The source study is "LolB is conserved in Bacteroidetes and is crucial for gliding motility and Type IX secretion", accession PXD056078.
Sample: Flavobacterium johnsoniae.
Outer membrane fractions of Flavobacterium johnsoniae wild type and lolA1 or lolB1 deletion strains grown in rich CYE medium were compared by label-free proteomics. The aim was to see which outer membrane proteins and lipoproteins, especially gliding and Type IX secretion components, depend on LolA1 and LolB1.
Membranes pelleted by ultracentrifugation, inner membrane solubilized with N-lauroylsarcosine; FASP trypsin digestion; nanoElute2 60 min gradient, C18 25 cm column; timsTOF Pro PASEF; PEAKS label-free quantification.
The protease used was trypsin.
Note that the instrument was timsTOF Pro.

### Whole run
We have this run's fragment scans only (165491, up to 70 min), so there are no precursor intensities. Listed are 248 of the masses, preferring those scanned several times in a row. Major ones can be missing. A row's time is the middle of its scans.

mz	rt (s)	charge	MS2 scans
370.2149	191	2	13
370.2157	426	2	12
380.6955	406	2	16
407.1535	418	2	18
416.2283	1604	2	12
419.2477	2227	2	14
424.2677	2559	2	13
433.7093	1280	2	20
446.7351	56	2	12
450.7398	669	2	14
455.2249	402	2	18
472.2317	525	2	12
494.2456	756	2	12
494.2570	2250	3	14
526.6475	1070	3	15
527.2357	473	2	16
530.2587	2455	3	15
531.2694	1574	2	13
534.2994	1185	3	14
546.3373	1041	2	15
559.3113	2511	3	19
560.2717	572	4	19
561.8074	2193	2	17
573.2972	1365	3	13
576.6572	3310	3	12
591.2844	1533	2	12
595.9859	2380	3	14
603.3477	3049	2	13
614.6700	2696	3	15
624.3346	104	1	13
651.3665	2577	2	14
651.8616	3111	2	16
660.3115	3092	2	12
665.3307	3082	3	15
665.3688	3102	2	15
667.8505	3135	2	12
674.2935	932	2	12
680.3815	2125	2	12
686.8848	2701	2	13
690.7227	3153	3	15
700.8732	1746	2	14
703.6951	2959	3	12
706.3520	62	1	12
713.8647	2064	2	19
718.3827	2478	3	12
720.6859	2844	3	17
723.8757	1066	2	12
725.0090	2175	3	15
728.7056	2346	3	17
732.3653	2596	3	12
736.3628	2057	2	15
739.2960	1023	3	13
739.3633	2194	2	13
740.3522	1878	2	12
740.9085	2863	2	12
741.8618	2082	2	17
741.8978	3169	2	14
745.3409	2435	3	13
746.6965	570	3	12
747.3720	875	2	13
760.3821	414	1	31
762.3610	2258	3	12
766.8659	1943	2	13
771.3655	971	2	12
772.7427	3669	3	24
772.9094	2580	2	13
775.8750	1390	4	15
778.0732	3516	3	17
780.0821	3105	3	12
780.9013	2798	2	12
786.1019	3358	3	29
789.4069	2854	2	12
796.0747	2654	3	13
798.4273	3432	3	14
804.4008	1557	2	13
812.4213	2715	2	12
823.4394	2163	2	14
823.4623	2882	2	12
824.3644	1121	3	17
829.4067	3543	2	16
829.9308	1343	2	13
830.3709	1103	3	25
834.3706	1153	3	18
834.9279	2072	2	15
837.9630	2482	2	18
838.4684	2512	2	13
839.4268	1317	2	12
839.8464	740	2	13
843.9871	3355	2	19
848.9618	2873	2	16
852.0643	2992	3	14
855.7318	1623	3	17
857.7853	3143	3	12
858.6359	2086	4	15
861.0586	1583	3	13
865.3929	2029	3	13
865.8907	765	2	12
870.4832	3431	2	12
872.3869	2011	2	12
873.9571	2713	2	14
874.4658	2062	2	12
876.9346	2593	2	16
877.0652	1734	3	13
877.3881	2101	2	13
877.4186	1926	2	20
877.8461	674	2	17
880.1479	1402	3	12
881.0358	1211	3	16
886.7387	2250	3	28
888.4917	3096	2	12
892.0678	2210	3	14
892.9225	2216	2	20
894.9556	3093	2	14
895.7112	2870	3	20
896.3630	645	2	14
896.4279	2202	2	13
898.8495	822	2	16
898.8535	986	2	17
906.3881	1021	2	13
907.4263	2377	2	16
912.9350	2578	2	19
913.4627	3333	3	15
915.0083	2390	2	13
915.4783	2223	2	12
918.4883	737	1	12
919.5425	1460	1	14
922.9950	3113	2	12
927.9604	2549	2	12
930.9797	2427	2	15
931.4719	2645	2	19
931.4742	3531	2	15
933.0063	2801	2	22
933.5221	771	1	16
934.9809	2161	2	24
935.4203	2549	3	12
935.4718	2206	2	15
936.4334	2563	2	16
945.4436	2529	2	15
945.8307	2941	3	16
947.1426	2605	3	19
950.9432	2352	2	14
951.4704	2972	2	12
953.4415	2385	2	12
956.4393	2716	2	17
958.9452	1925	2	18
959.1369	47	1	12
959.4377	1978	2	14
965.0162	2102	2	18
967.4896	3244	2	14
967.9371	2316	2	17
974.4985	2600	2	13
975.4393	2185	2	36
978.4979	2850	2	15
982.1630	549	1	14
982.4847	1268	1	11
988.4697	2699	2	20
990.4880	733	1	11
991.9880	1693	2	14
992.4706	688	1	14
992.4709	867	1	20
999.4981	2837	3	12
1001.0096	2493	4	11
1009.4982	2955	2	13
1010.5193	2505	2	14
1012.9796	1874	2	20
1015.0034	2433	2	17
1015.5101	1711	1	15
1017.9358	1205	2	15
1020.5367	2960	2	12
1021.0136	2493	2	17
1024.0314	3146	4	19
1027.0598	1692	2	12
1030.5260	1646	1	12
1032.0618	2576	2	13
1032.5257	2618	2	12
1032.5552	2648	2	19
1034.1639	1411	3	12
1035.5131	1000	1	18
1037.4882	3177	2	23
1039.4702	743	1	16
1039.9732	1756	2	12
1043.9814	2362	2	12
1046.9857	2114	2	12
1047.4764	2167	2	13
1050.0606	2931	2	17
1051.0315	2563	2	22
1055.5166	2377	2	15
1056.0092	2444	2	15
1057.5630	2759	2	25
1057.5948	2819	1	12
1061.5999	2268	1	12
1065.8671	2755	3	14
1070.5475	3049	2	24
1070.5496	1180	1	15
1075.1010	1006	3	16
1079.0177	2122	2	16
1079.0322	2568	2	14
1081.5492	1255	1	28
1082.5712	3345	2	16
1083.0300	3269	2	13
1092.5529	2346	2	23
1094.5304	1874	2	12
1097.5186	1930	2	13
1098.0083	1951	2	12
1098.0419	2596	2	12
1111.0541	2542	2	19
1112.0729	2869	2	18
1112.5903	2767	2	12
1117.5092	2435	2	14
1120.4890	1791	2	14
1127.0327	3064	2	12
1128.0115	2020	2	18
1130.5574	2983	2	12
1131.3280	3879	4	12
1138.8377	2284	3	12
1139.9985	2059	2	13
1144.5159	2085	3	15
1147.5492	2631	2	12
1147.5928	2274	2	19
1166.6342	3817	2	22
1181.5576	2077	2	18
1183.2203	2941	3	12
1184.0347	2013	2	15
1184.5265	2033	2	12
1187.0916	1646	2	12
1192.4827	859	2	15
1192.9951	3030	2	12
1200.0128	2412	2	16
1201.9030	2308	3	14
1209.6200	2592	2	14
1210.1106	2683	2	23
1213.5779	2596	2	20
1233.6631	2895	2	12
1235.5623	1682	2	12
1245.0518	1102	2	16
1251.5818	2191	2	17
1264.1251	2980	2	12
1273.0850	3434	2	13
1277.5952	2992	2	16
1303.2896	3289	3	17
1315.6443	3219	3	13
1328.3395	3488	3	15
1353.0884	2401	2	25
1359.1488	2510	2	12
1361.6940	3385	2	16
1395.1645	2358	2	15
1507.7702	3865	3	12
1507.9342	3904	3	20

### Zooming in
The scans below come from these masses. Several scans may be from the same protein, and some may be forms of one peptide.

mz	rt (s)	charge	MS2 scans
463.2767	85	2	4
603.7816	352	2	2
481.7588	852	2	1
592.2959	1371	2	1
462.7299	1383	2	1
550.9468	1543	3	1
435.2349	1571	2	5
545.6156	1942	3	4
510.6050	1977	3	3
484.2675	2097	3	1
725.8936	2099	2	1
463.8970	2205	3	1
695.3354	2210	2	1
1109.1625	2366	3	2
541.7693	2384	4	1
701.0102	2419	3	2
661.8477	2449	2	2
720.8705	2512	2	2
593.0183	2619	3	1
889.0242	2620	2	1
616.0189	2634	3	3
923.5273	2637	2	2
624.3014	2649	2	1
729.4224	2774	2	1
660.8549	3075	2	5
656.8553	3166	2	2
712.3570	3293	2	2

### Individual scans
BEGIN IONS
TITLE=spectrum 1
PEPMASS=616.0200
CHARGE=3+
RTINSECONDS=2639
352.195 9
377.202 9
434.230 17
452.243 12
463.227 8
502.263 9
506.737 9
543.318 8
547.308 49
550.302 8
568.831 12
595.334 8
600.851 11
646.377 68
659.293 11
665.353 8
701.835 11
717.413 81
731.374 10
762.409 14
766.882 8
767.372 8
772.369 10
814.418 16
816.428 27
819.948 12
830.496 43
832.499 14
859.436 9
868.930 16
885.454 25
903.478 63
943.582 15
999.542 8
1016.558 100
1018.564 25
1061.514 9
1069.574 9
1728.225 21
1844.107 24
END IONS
Ranking:
  TLHPPGGATALIAVIGTEK (0.99)
What each peak is:
377.202 → y3
434.230 → y4
547.308 → y5
646.377 → y6
717.413 → y7
830.496 → y8
943.582 → y9
352.195 → b3
731.374 → b8
903.478 → b10
452.243 → b10++
1016.558 → b11
600.851 → b13++
814.418 → b9-H2O
885.454 → b10-H2O

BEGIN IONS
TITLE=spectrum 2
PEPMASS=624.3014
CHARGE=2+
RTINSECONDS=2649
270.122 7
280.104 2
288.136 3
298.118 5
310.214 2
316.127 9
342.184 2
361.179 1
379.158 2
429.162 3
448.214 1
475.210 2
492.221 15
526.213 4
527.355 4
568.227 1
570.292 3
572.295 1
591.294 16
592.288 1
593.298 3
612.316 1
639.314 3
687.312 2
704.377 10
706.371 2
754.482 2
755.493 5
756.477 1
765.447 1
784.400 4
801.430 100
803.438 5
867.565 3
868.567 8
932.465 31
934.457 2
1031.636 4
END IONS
Ranking:
  EWMPLVMEGR (0.99)
What each peak is:
361.179 → y3
492.221 → y4
591.294 → y5
704.377 → y6
801.430 → y7
932.465 → y8
316.127 → b2
784.400 → y7-NH3
298.118 → b2-H2O
429.162 → b3-H2O
526.213 → b4-H2O
288.136 → a2
342.184 → int. MPL
570.292 → int. PLVME
Likely co-fragmented peptide: TNYLNIPVLAK (2+), giving b3 379.158, y5 527.355, y7 754.482, y8 867.565

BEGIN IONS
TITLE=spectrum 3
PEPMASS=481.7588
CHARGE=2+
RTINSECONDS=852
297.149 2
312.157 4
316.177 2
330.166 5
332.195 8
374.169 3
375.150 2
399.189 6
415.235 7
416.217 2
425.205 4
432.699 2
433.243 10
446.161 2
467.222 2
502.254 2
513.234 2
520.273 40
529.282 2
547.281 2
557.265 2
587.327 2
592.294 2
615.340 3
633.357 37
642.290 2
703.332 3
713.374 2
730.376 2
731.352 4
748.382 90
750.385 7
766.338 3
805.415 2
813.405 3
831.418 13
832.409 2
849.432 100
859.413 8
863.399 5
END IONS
Ranking:
  ITDLSTGQK (0.99)
What each peak is:
332.195 → y3
433.243 → y4
520.273 → y5
633.357 → y6
748.382 → y7
849.432 → y8
330.166 → b3
415.235 → y4-H2O
416.217 → y4-NH3
730.376 → y7-H2O
731.352 → y7-NH3
831.418 → y8-H2O
832.409 → y8-NH3
312.157 → b3-H2O
374.169 → int. STGQ

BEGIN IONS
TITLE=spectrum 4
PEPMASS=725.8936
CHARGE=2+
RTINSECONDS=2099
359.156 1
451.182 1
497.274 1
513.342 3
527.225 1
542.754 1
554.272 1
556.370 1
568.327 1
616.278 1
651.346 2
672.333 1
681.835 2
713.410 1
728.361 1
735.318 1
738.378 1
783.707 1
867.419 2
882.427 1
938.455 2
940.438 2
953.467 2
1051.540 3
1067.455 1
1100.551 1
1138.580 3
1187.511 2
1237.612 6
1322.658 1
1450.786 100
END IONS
Ranking:
  KAISIAESFEISR (0.90)
What each peak is:
651.346 → y5
738.378 → y6
867.419 → y7
938.455 → y8
1051.540 → y9
1138.580 → y10
513.342 → b5
1450.786 → parent

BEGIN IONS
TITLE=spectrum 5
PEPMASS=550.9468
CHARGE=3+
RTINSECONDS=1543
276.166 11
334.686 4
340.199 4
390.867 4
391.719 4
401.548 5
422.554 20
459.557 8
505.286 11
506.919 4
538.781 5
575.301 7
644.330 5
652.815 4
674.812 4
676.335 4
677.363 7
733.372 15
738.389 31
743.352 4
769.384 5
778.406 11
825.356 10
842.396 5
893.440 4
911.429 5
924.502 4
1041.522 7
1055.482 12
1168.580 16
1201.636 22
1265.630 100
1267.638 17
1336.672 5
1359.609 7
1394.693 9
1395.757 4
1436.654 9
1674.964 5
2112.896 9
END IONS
Ranking:
  ASVGAPPM(ox)SVPHIDTR (0.90)
What each peak is:
276.166 → y2
738.389 → y6
924.502 → y8
1168.580 → y10
1265.630 → y11
1336.672 → y12
1201.636 → y11-CH4SO

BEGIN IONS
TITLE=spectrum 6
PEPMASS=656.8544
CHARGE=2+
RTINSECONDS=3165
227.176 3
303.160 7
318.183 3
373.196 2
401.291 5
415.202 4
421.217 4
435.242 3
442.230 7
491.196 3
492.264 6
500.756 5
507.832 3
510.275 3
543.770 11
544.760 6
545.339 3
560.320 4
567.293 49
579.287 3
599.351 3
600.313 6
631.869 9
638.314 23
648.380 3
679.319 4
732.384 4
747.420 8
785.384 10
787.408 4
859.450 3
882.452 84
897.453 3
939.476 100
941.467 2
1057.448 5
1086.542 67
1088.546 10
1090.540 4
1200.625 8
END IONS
Ranking:
  LLFGPFAGFSTR (0.99)
What each peak is:
510.275 → y4
567.293 → y5
638.314 → y6
785.384 → y7
882.452 → y8
939.476 → y9
1086.542 → y10
543.770 → y10++
600.313 → y11++
227.176 → b2
492.264 → y4-H2O
318.183 → int. LFG

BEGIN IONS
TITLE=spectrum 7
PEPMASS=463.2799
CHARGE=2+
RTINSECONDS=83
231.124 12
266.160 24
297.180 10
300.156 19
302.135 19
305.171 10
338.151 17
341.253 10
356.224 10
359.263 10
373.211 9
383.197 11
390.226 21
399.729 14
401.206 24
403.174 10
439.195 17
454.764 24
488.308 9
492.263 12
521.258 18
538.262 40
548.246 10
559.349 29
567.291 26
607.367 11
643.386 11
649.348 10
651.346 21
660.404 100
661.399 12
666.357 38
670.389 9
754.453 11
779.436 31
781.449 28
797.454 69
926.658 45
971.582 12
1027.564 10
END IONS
Ranking:
  KHTAEVLK (0.99)
What each peak is:
359.263 → y3
488.308 → y4
559.349 → y5
660.404 → y6
797.454 → y7
266.160 → b2
567.291 → b5
666.357 → b6
779.436 → b7
390.226 → b7++
341.253 → y3-H2O
454.764 → parent-NH3++
300.156 → int. AEV
302.135 → int. TAE
401.206 → int. TAEV
439.195 → int. HTAE

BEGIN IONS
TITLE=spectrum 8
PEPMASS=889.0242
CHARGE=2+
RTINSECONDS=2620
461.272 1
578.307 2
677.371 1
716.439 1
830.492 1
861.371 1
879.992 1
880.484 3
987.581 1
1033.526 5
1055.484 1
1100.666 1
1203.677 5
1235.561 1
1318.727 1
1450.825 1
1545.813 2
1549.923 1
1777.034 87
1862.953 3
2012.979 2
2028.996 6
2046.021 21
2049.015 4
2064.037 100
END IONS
Ranking:
  NLVGGHVISALVGVTVNK (0.90)
What each peak is:
461.272 → y4
716.439 → y7
987.581 → y10
1100.666 → y11
1450.825 → y15
1549.923 → y16
578.307 → b6
677.371 → b7
1777.034 → parent

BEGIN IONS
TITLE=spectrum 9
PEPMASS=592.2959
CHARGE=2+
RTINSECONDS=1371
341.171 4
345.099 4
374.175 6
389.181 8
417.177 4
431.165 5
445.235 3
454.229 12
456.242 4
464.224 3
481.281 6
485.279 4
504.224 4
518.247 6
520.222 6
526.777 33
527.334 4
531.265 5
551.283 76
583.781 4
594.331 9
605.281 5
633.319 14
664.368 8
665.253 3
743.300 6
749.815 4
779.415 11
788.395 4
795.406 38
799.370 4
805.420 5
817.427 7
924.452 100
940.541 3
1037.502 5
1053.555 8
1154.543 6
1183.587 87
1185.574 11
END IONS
Ranking:
  MKEMIPSYGK (0.99)
What each peak is:
454.229 → y4
551.283 → y5
664.368 → y6
795.406 → y7
924.452 → y8
526.777 → y9++
389.181 → b3
520.222 → b4
633.319 → b5
583.781 → parent-NH3++
1183.587 → parent
374.175 → int. EMI

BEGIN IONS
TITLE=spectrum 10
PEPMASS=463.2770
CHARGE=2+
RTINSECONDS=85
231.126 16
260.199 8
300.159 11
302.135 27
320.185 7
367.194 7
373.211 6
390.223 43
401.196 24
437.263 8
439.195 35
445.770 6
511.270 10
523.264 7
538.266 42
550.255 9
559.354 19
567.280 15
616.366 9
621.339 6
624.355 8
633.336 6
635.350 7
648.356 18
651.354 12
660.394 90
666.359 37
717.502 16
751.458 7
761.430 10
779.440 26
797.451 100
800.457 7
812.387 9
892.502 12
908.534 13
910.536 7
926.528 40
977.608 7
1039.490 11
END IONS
The same precursor as scan 7 and at about the same time. Recurring here: that scan's b5, b6, b7, b7++, y5, y6 and y7.
Ranking:
  KHTAEVLK (0.99)
What each peak is:
260.199 → y2
559.354 → y5
660.394 → y6
797.451 → y7
567.280 → b5
666.359 → b6
779.440 → b7
390.223 → b7++
550.255 → b5-NH3
648.356 → b6-H2O
761.430 → b7-H2O
302.135 → int. TAE
439.195 → int. HTAE

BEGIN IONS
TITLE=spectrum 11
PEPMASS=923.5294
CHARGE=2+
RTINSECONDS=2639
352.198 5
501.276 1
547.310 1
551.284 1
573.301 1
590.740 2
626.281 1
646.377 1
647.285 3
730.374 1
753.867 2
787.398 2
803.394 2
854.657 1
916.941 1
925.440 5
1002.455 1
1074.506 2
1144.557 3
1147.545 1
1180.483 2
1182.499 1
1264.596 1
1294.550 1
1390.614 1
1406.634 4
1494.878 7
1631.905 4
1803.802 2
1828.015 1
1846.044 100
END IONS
Same neutral mass as scan 1, at another charge and at about the same time. Recurring here: that scan's b3, y5 and y6.
Ranking:
  TLHPPGGATALIAVIGTEK (0.60)
  anything else (0.40)
What each peak is:
547.310 → y5
646.377 → y6
1631.905 → y17
352.198 → b3
1846.044 → parent

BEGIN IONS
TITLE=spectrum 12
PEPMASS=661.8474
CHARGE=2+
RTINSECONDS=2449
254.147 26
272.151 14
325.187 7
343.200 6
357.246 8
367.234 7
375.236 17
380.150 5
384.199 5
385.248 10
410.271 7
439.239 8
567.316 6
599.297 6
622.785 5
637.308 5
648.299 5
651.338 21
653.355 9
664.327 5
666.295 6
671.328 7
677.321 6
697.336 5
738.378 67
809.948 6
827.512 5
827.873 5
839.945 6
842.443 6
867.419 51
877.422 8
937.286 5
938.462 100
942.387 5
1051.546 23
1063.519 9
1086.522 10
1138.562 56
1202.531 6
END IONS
Relative to scan 4, the neutral mass is about 128.09 Da lighter. Recurring here: that scan's y5, y6, y7, y8, y9 and y10. Shifted by that mass: scan 4's b5 to 385.248 (b4 here).
Ranking:
  AISIAESFEISR (0.99)
What each peak is:
375.236 → y3
651.338 → y5
738.378 → y6
867.419 → y7
938.462 → y8
1051.546 → y9
1138.562 → y10
385.248 → b4
254.147 → b3-H2O
367.234 → b4-H2O
567.316 → b6-H2O

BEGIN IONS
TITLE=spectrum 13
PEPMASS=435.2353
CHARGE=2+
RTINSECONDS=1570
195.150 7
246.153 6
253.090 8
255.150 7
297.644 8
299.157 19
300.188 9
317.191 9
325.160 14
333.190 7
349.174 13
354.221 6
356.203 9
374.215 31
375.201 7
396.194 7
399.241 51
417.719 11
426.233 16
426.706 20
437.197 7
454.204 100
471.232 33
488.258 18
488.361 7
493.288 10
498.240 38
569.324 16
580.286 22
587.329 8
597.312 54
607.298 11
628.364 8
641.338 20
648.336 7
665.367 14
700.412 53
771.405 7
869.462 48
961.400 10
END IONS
Ranking: no confident match

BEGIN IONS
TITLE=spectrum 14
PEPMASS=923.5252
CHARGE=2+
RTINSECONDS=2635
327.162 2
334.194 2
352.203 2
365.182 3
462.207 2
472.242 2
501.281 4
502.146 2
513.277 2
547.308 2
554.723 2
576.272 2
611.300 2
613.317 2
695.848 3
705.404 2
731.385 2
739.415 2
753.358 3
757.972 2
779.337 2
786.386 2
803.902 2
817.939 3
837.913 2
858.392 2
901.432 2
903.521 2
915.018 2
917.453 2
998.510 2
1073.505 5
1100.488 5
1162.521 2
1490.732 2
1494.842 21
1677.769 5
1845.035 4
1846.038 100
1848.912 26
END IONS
The same neutral mass as scan 1, in a different charge state and at about the same time. Recurring here: scan 1's b3, b8 and y5.
Ranking:
  TLHPPGGATALIAVIGTEK (0.60)
  anything else (0.40)
What each peak is:
547.308 → y5
1494.842 → y16
352.203 → b3
731.385 → b8
739.415 → y16-NH3++
334.194 → b3-H2O
915.018 → parent-NH3++
1846.038 → parent

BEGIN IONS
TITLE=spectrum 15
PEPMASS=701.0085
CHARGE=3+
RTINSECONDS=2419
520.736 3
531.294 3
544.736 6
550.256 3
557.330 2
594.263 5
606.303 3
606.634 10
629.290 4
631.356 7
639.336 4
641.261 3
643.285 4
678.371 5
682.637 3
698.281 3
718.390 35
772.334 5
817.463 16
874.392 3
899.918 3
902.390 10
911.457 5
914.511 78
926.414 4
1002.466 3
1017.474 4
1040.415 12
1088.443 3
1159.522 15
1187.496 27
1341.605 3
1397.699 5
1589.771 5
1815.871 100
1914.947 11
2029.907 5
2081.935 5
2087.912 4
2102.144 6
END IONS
Ranking:
  ADVPEGHGYGGFPVSGQWLK (0.90)
What each peak is:
631.356 → y5
718.390 → y6
817.463 → y7
914.511 → y8
531.294 → y9++
1589.771 → y15
1815.871 → y17
1914.947 → y18
926.414 → b9
1187.496 → b12
594.263 → b12++
899.918 → y17-NH3++
1159.522 → a12

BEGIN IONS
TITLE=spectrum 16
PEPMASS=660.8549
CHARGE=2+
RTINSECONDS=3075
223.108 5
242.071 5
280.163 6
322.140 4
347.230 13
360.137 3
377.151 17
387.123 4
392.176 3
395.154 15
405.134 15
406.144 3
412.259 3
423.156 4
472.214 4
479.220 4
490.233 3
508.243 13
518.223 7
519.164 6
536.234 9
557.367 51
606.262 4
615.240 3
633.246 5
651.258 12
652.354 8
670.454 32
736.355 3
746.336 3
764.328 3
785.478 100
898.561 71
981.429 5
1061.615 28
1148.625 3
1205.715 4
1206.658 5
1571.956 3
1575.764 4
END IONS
Ranking:
  N(deam)GSYLDLPLSIK (0.95)
What each peak is:
347.230 → y3
557.367 → y5
670.454 → y6
785.478 → y7
898.561 → y8
1061.615 → y9
423.156 → b4
536.234 → b5
651.258 → b6
405.134 → b4-H2O
518.223 → b5-H2O
633.246 → b6-H2O
746.336 → b7-H2O
395.154 → a4
508.243 → a5
652.354 → parent-NH3++

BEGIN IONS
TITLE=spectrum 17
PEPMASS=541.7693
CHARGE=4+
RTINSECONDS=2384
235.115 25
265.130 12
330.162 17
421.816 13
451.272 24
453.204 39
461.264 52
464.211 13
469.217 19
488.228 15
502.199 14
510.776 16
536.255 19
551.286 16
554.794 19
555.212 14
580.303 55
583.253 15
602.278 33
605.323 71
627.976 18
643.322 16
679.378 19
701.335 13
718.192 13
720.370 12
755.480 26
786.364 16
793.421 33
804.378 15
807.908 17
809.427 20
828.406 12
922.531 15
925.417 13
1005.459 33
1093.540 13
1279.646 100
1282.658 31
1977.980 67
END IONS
Ranking:
  SVPHMSFVWGDKNVEYLR (0.99)
What each peak is:
451.272 → y3
580.303 → y4
679.378 → y5
793.421 → y6
461.264 → y7++
1279.646 → y10
1977.980 → y16
786.364 → b7
536.255 → b9++

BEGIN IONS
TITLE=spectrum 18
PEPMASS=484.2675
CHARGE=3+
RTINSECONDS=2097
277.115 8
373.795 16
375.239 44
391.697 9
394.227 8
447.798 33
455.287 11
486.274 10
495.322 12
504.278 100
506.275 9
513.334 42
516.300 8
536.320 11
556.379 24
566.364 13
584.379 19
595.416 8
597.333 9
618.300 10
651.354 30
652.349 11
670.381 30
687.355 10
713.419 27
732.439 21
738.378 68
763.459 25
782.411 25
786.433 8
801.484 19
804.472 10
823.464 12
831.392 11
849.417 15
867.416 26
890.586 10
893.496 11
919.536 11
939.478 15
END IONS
Same neutral mass as scan 4, in a different charge state and at about the same time. Shared peaks include scan 4's b5, y5, y6 and y7.
Ranking:
  KAISIAESFEISR (0.99)
What each peak is:
375.239 → y3
504.278 → y4
651.354 → y5
738.378 → y6
867.416 → y7
513.334 → b5
584.379 → b6
713.419 → b7
486.274 → y4-H2O
849.417 → y7-H2O
495.322 → b5-H2O
566.364 → b6-H2O
556.379 → a6

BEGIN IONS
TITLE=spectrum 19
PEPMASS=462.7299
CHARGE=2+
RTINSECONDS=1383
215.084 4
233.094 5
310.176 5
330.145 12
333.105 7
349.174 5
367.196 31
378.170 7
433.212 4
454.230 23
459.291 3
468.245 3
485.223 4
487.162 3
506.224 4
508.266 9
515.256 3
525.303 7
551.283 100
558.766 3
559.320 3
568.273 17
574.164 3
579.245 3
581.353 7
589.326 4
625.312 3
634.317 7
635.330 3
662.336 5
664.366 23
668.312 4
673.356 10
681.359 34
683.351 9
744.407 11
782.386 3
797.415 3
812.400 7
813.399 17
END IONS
Relative to scan 9, this peptide measures about 259.13 Da lighter. Shared peaks include that scan's y4, y5 and y6.
Ranking:
  EMIPSYGK (0.98)
What each peak is:
367.196 → y3
454.230 → y4
551.283 → y5
664.366 → y6
233.094 → a2

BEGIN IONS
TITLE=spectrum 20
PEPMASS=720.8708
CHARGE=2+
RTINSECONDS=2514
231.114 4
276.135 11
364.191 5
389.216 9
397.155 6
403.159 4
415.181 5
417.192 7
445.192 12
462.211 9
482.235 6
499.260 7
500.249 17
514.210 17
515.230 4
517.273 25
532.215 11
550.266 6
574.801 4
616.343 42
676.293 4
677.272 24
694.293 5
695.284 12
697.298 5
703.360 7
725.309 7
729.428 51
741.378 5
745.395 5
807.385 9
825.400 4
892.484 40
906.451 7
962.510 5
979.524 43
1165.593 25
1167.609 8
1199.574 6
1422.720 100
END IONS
Ranking:
  QFWSYLVQQNK (0.99)
What each peak is:
389.216 → y3
517.273 → y4
616.343 → y5
729.428 → y6
892.484 → y7
979.524 → y8
1165.593 → y9
276.135 → b2
462.211 → b3
825.400 → b6
499.260 → y4-H2O
500.249 → y4-NH3
962.510 → y8-NH3
445.192 → b3-NH3
532.215 → b4-NH3
694.293 → b5-H2O
695.284 → b5-NH3
807.385 → b6-H2O
906.451 → b7-H2O
550.266 → int. WSYL

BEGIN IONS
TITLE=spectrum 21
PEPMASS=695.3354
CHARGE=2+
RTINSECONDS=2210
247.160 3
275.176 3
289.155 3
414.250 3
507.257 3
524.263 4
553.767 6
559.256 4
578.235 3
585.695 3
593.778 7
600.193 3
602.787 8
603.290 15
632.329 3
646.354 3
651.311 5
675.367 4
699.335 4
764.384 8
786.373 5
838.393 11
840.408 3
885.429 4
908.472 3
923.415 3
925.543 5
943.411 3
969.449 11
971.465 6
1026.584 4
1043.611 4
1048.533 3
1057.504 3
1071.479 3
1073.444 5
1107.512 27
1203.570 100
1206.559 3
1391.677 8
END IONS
Ranking:
  SVPHMSFVWGDK (0.99)
What each peak is:
838.393 → y7
969.449 → y8
553.767 → y9++
1203.570 → y10
786.373 → b7
885.429 → b8
593.778 → y10-NH3++
699.335 → int. PHMSFV

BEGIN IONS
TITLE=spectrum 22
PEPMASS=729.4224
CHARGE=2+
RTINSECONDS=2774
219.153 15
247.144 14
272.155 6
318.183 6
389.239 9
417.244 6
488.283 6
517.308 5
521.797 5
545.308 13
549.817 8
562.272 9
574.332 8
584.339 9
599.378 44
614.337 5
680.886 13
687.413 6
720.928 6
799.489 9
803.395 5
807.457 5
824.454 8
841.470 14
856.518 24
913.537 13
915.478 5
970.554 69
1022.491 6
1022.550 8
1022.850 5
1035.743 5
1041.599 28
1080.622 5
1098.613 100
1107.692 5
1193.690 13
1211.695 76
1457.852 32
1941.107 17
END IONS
Ranking:
  VFIGAGGGSLPLLEK (0.99)
What each peak is:
389.239 → y3
599.378 → y5
799.489 → y7
856.518 → y8
913.537 → y9
970.554 → y10
1041.599 → y11
1098.613 → y12
549.817 → y12++
1211.695 → y13
247.144 → b2
417.244 → b4
488.283 → b5
545.308 → b6
1080.622 → y12-H2O
1193.690 → y13-H2O
841.470 → b10-H2O
219.153 → a2
318.183 → int. FIG

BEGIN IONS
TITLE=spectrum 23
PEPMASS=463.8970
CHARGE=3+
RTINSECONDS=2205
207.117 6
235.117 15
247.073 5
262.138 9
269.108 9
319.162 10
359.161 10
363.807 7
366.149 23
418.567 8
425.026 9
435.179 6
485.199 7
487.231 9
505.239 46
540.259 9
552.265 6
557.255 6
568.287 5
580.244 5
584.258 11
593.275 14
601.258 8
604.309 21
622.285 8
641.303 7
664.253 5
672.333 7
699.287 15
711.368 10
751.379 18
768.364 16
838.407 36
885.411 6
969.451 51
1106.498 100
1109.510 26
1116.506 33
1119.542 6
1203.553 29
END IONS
The same neutral mass as scan 21, at another charge and at about the same time. Recurring here: scan 21's y7, y8 and y10.
Ranking:
  SVPHMSFVWGDK (0.90)
What each peak is:
262.138 → y2
319.162 → y3
505.239 → y4
604.309 → y5
751.379 → y6
838.407 → y7
969.451 → y8
1106.498 → y9
1203.553 → y10
552.265 → b5
622.285 → b11++
487.231 → y4-H2O
593.275 → y10-H2O++
768.364 → b7-H2O
235.117 → int. PH
269.108 → int. HM
366.149 → int. MSF

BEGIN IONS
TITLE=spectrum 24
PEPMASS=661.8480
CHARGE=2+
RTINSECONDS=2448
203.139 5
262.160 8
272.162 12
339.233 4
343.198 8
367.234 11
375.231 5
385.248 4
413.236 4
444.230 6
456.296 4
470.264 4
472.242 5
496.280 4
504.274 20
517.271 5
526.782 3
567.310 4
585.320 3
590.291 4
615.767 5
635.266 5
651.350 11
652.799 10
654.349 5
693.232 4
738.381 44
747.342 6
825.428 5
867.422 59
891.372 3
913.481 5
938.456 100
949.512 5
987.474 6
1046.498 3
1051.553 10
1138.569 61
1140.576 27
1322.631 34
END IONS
The same precursor as scan 12 and at about the same time. Shared peaks include that scan's b4, y3, y5, y6, y7, y8, y9 and y10.
Ranking:
  AISIAESFEISR (0.99)
What each peak is:
375.231 → y3
504.274 → y4
651.350 → y5
738.381 → y6
867.422 → y7
938.456 → y8
1051.553 → y9
1138.569 → y10
272.162 → b3
385.248 → b4
585.320 → b6
517.271 → y9-H2O++
367.234 → b4-H2O
567.310 → b6-H2O
654.349 → b7-H2O

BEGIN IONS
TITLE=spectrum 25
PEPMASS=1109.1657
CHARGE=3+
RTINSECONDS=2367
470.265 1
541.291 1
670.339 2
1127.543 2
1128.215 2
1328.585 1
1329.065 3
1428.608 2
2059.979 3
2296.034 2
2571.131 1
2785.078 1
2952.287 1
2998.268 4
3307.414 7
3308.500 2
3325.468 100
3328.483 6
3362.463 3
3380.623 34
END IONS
Ranking:
  LDVAAAESSDAWNNAGTGHSAFC(cam)ELNYTPEK (0.60)
  anything else (0.40)
What each peak is:
2296.034 → y20
1328.585 → y24++
1428.608 → y26++
2998.268 → y28
470.265 → b5
541.291 → b6
670.339 → b7
3325.468 → parent

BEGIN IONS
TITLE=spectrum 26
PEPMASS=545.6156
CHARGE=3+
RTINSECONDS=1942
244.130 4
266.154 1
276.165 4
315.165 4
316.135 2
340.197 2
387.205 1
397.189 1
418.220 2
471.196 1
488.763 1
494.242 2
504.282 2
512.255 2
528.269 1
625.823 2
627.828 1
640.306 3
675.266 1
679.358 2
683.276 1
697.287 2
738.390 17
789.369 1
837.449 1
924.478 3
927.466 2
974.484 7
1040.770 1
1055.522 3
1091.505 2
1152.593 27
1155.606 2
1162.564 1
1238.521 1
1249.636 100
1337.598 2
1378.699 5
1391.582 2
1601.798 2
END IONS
Relative to scan 5, this peptide measures about 15.99 Da lighter. Recurring here: that scan's y2 and y6. Moved by the same mass: that scan's y10 to 1152.593, y11 to 1249.636.
Ranking:
  ASVGAPPMSVPHIDTR (0.99)
What each peak is:
276.165 → y2
504.282 → y4
738.390 → y6
837.449 → y7
924.478 → y8
1055.522 → y9
528.269 → y9++
1152.593 → y10
1249.636 → y11
315.165 → b4
244.130 → y4-NH3++
397.189 → int. APPM
512.255 → int. PPMSV

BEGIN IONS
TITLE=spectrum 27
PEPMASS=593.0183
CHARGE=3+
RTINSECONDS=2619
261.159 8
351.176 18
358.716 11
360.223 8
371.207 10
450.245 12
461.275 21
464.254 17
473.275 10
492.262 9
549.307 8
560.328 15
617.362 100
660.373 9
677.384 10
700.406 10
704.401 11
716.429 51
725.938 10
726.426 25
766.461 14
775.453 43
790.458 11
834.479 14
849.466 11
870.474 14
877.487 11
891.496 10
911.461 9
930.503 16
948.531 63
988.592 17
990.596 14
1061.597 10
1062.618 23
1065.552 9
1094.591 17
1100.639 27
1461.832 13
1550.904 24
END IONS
Same neutral mass as scan 8, at another charge and at about the same time. Recurring here: that scan's b7, y4 and y7.
Ranking:
  NLVGGHVISALVGVTVNK (0.99)
What each peak is:
261.159 → y2
360.223 → y3
461.275 → y4
617.362 → y6
716.429 → y7
358.716 → y7++
775.453 → y16++
677.384 → b7
790.458 → b8
877.487 → b9
948.531 → b10
1061.597 → b11
766.461 → y16-H2O++
930.503 → b10-H2O
700.406 → b15-H2O++
351.176 → int. VGGH

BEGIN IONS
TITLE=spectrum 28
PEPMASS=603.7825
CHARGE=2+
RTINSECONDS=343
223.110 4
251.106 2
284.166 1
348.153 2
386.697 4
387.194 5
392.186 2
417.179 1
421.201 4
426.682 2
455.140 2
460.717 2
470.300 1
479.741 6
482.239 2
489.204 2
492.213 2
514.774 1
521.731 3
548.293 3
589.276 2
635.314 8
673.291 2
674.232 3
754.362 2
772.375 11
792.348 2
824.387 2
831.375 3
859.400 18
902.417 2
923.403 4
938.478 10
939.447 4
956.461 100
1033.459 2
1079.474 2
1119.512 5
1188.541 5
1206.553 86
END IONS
Ranking:
  SYPSHSTYHK (0.99)
What each peak is:
548.293 → y4
635.314 → y5
772.375 → y6
386.697 → y6++
859.400 → y7
956.461 → y8
1119.512 → y9
251.106 → b2
348.153 → b3
923.403 → b8
754.362 → y6-H2O
421.201 → y7-H2O++
939.447 → y8-NH3
417.179 → b4-H2O
521.731 → b9-H2O++
223.110 → a2
1206.553 → parent
673.291 → int. PSHSTY

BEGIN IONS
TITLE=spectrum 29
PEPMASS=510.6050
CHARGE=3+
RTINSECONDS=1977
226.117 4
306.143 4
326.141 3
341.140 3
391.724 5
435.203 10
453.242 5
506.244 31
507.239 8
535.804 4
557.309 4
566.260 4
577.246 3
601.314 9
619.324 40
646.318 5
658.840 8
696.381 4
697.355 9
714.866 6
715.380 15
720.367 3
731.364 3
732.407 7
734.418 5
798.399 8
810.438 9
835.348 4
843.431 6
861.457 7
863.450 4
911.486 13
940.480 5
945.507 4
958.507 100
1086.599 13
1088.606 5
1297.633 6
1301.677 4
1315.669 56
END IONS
Ranking:
  TLNDKPELLAEMR (0.99)
What each peak is:
435.203 → y3
506.244 → y4
619.324 → y5
732.407 → y6
861.457 → y7
958.507 → y8
1086.599 → y9
601.314 → y10++
1315.669 → y11
798.399 → b7
911.486 → b8
715.380 → y6-NH3
843.431 → y7-H2O

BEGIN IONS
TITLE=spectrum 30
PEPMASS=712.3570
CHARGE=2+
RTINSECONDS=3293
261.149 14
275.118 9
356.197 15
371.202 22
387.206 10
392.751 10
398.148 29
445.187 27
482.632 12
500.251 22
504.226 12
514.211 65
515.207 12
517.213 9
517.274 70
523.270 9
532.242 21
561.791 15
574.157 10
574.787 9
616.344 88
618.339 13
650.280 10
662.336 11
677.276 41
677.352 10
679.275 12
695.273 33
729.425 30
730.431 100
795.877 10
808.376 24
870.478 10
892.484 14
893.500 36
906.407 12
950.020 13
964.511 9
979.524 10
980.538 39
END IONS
Against scan 20, the neutral mass is about 17.03 Da lighter. Recurring here: scan 20's y4, y5, y6, y7 and y8. Moved by the same mass: that scan's b3 to 445.187, b6 to 808.376.
Ranking:
  (pyro)-QFWSYLVQQNK (0.99)
What each peak is:
517.274 → y4
616.344 → y5
729.425 → y6
892.484 → y7
979.524 → y8
445.187 → b3
695.273 → b5
808.376 → b6
371.202 → y3-H2O
500.251 → y4-NH3
574.787 → y9-NH3++
514.211 → b4-H2O
677.276 → b5-H2O

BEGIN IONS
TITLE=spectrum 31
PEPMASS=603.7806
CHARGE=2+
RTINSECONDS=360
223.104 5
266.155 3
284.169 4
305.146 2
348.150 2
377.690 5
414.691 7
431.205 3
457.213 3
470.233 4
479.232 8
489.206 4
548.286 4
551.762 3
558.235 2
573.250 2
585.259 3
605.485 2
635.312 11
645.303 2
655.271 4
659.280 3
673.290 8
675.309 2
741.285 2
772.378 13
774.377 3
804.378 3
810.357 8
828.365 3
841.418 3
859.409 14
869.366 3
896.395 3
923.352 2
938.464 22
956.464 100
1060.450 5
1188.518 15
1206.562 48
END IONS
The same precursor as scan 28 and at about the same time. The peaks in common include that scan's b3, y4, y5, y6, y7 and y8.
Ranking:
  SYPSHSTYHK (0.99)
What each peak is:
284.169 → y2
548.286 → y4
635.312 → y5
772.378 → y6
859.409 → y7
956.464 → y8
348.150 → b3
659.280 → b6
1060.450 → b9
377.690 → y6-H2O++
938.464 → y8-H2O
551.762 → y9-NH3++
223.104 → a2
1206.562 → parent

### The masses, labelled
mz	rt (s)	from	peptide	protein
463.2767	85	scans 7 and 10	KHTAEVLK	mqo
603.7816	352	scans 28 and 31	SYPSHSTYHK	HPP family protein (A0A1M6WVE2)
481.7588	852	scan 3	ITDLSTGQK	mqo
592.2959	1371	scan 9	MKEMIPSYGK	mqo
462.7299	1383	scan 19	EMIPSYGK	mqo
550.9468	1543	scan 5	ASVGAPPM(ox)SVPHIDTR	mqo
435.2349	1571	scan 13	unknown	-
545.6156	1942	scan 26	ASVGAPPMSVPHIDTR	mqo
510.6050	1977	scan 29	TLNDKPELLAEMR	mqo
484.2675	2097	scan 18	KAISIAESFEISR	mqo
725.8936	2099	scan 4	KAISIAESFEISR	mqo
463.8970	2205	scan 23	SVPHMSFVWGDK	mqo
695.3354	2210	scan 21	SVPHMSFVWGDK	mqo
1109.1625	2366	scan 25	LDVAAAESSDAWNNAGTGHSAFC(cam)ELNYTPEK (uncertain)	mqo, if the peptide is right
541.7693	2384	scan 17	SVPHMSFVWGDKNVEYLR	mqo
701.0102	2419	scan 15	ADVPEGHGYGGFPVSGQWLK	mqo
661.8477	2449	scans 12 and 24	AISIAESFEISR	mqo
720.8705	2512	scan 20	QFWSYLVQQNK	mqo
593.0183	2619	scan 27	NLVGGHVISALVGVTVNK	HPP family protein (A0A1M6WVE2)
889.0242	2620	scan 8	NLVGGHVISALVGVTVNK	HPP family protein (A0A1M6WVE2)
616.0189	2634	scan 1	TLHPPGGATALIAVIGTEK	HPP family protein (A0A1M6WVE2)
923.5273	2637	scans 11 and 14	TLHPPGGATALIAVIGTEK (uncertain)	HPP family protein (A0A1M6WVE2), if the peptide is right
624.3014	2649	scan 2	EWMPLVMEGR	mqo
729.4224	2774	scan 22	VFIGAGGGSLPLLEK	mqo
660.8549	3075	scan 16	N(deam)GSYLDLPLSIK	mqo
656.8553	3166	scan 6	LLFGPFAGFSTR	mqo
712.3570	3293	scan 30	(pyro)-QFWSYLVQQNK	mqo

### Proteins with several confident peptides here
- Scans 1, 8, 27, 28 and 31: 3 peptides of HPP family protein (SAMN05444388_102496, A0A1M6WVE2). These scans cover residues 82-99, 125-143 and 178-187 of its 199 residues. Scans 11 and 14 may belong here too.
- Scans 2, 3, 4, 5, 6, 7, 9, 10, 12, 15, 16, 17, 18, 19, 20, 21, 22, 23, 24, 26, 29 and 30: 16 peptides of Probable malate:quinone oxidoreductase (mqo, A5FGX2). These scans cover residues 82-105, 115-132, 158-167, 226-234, 242-276, 294-309, 317-328, 332-343 and 465-495 of its 497 residues. Scan 25 may belong here too.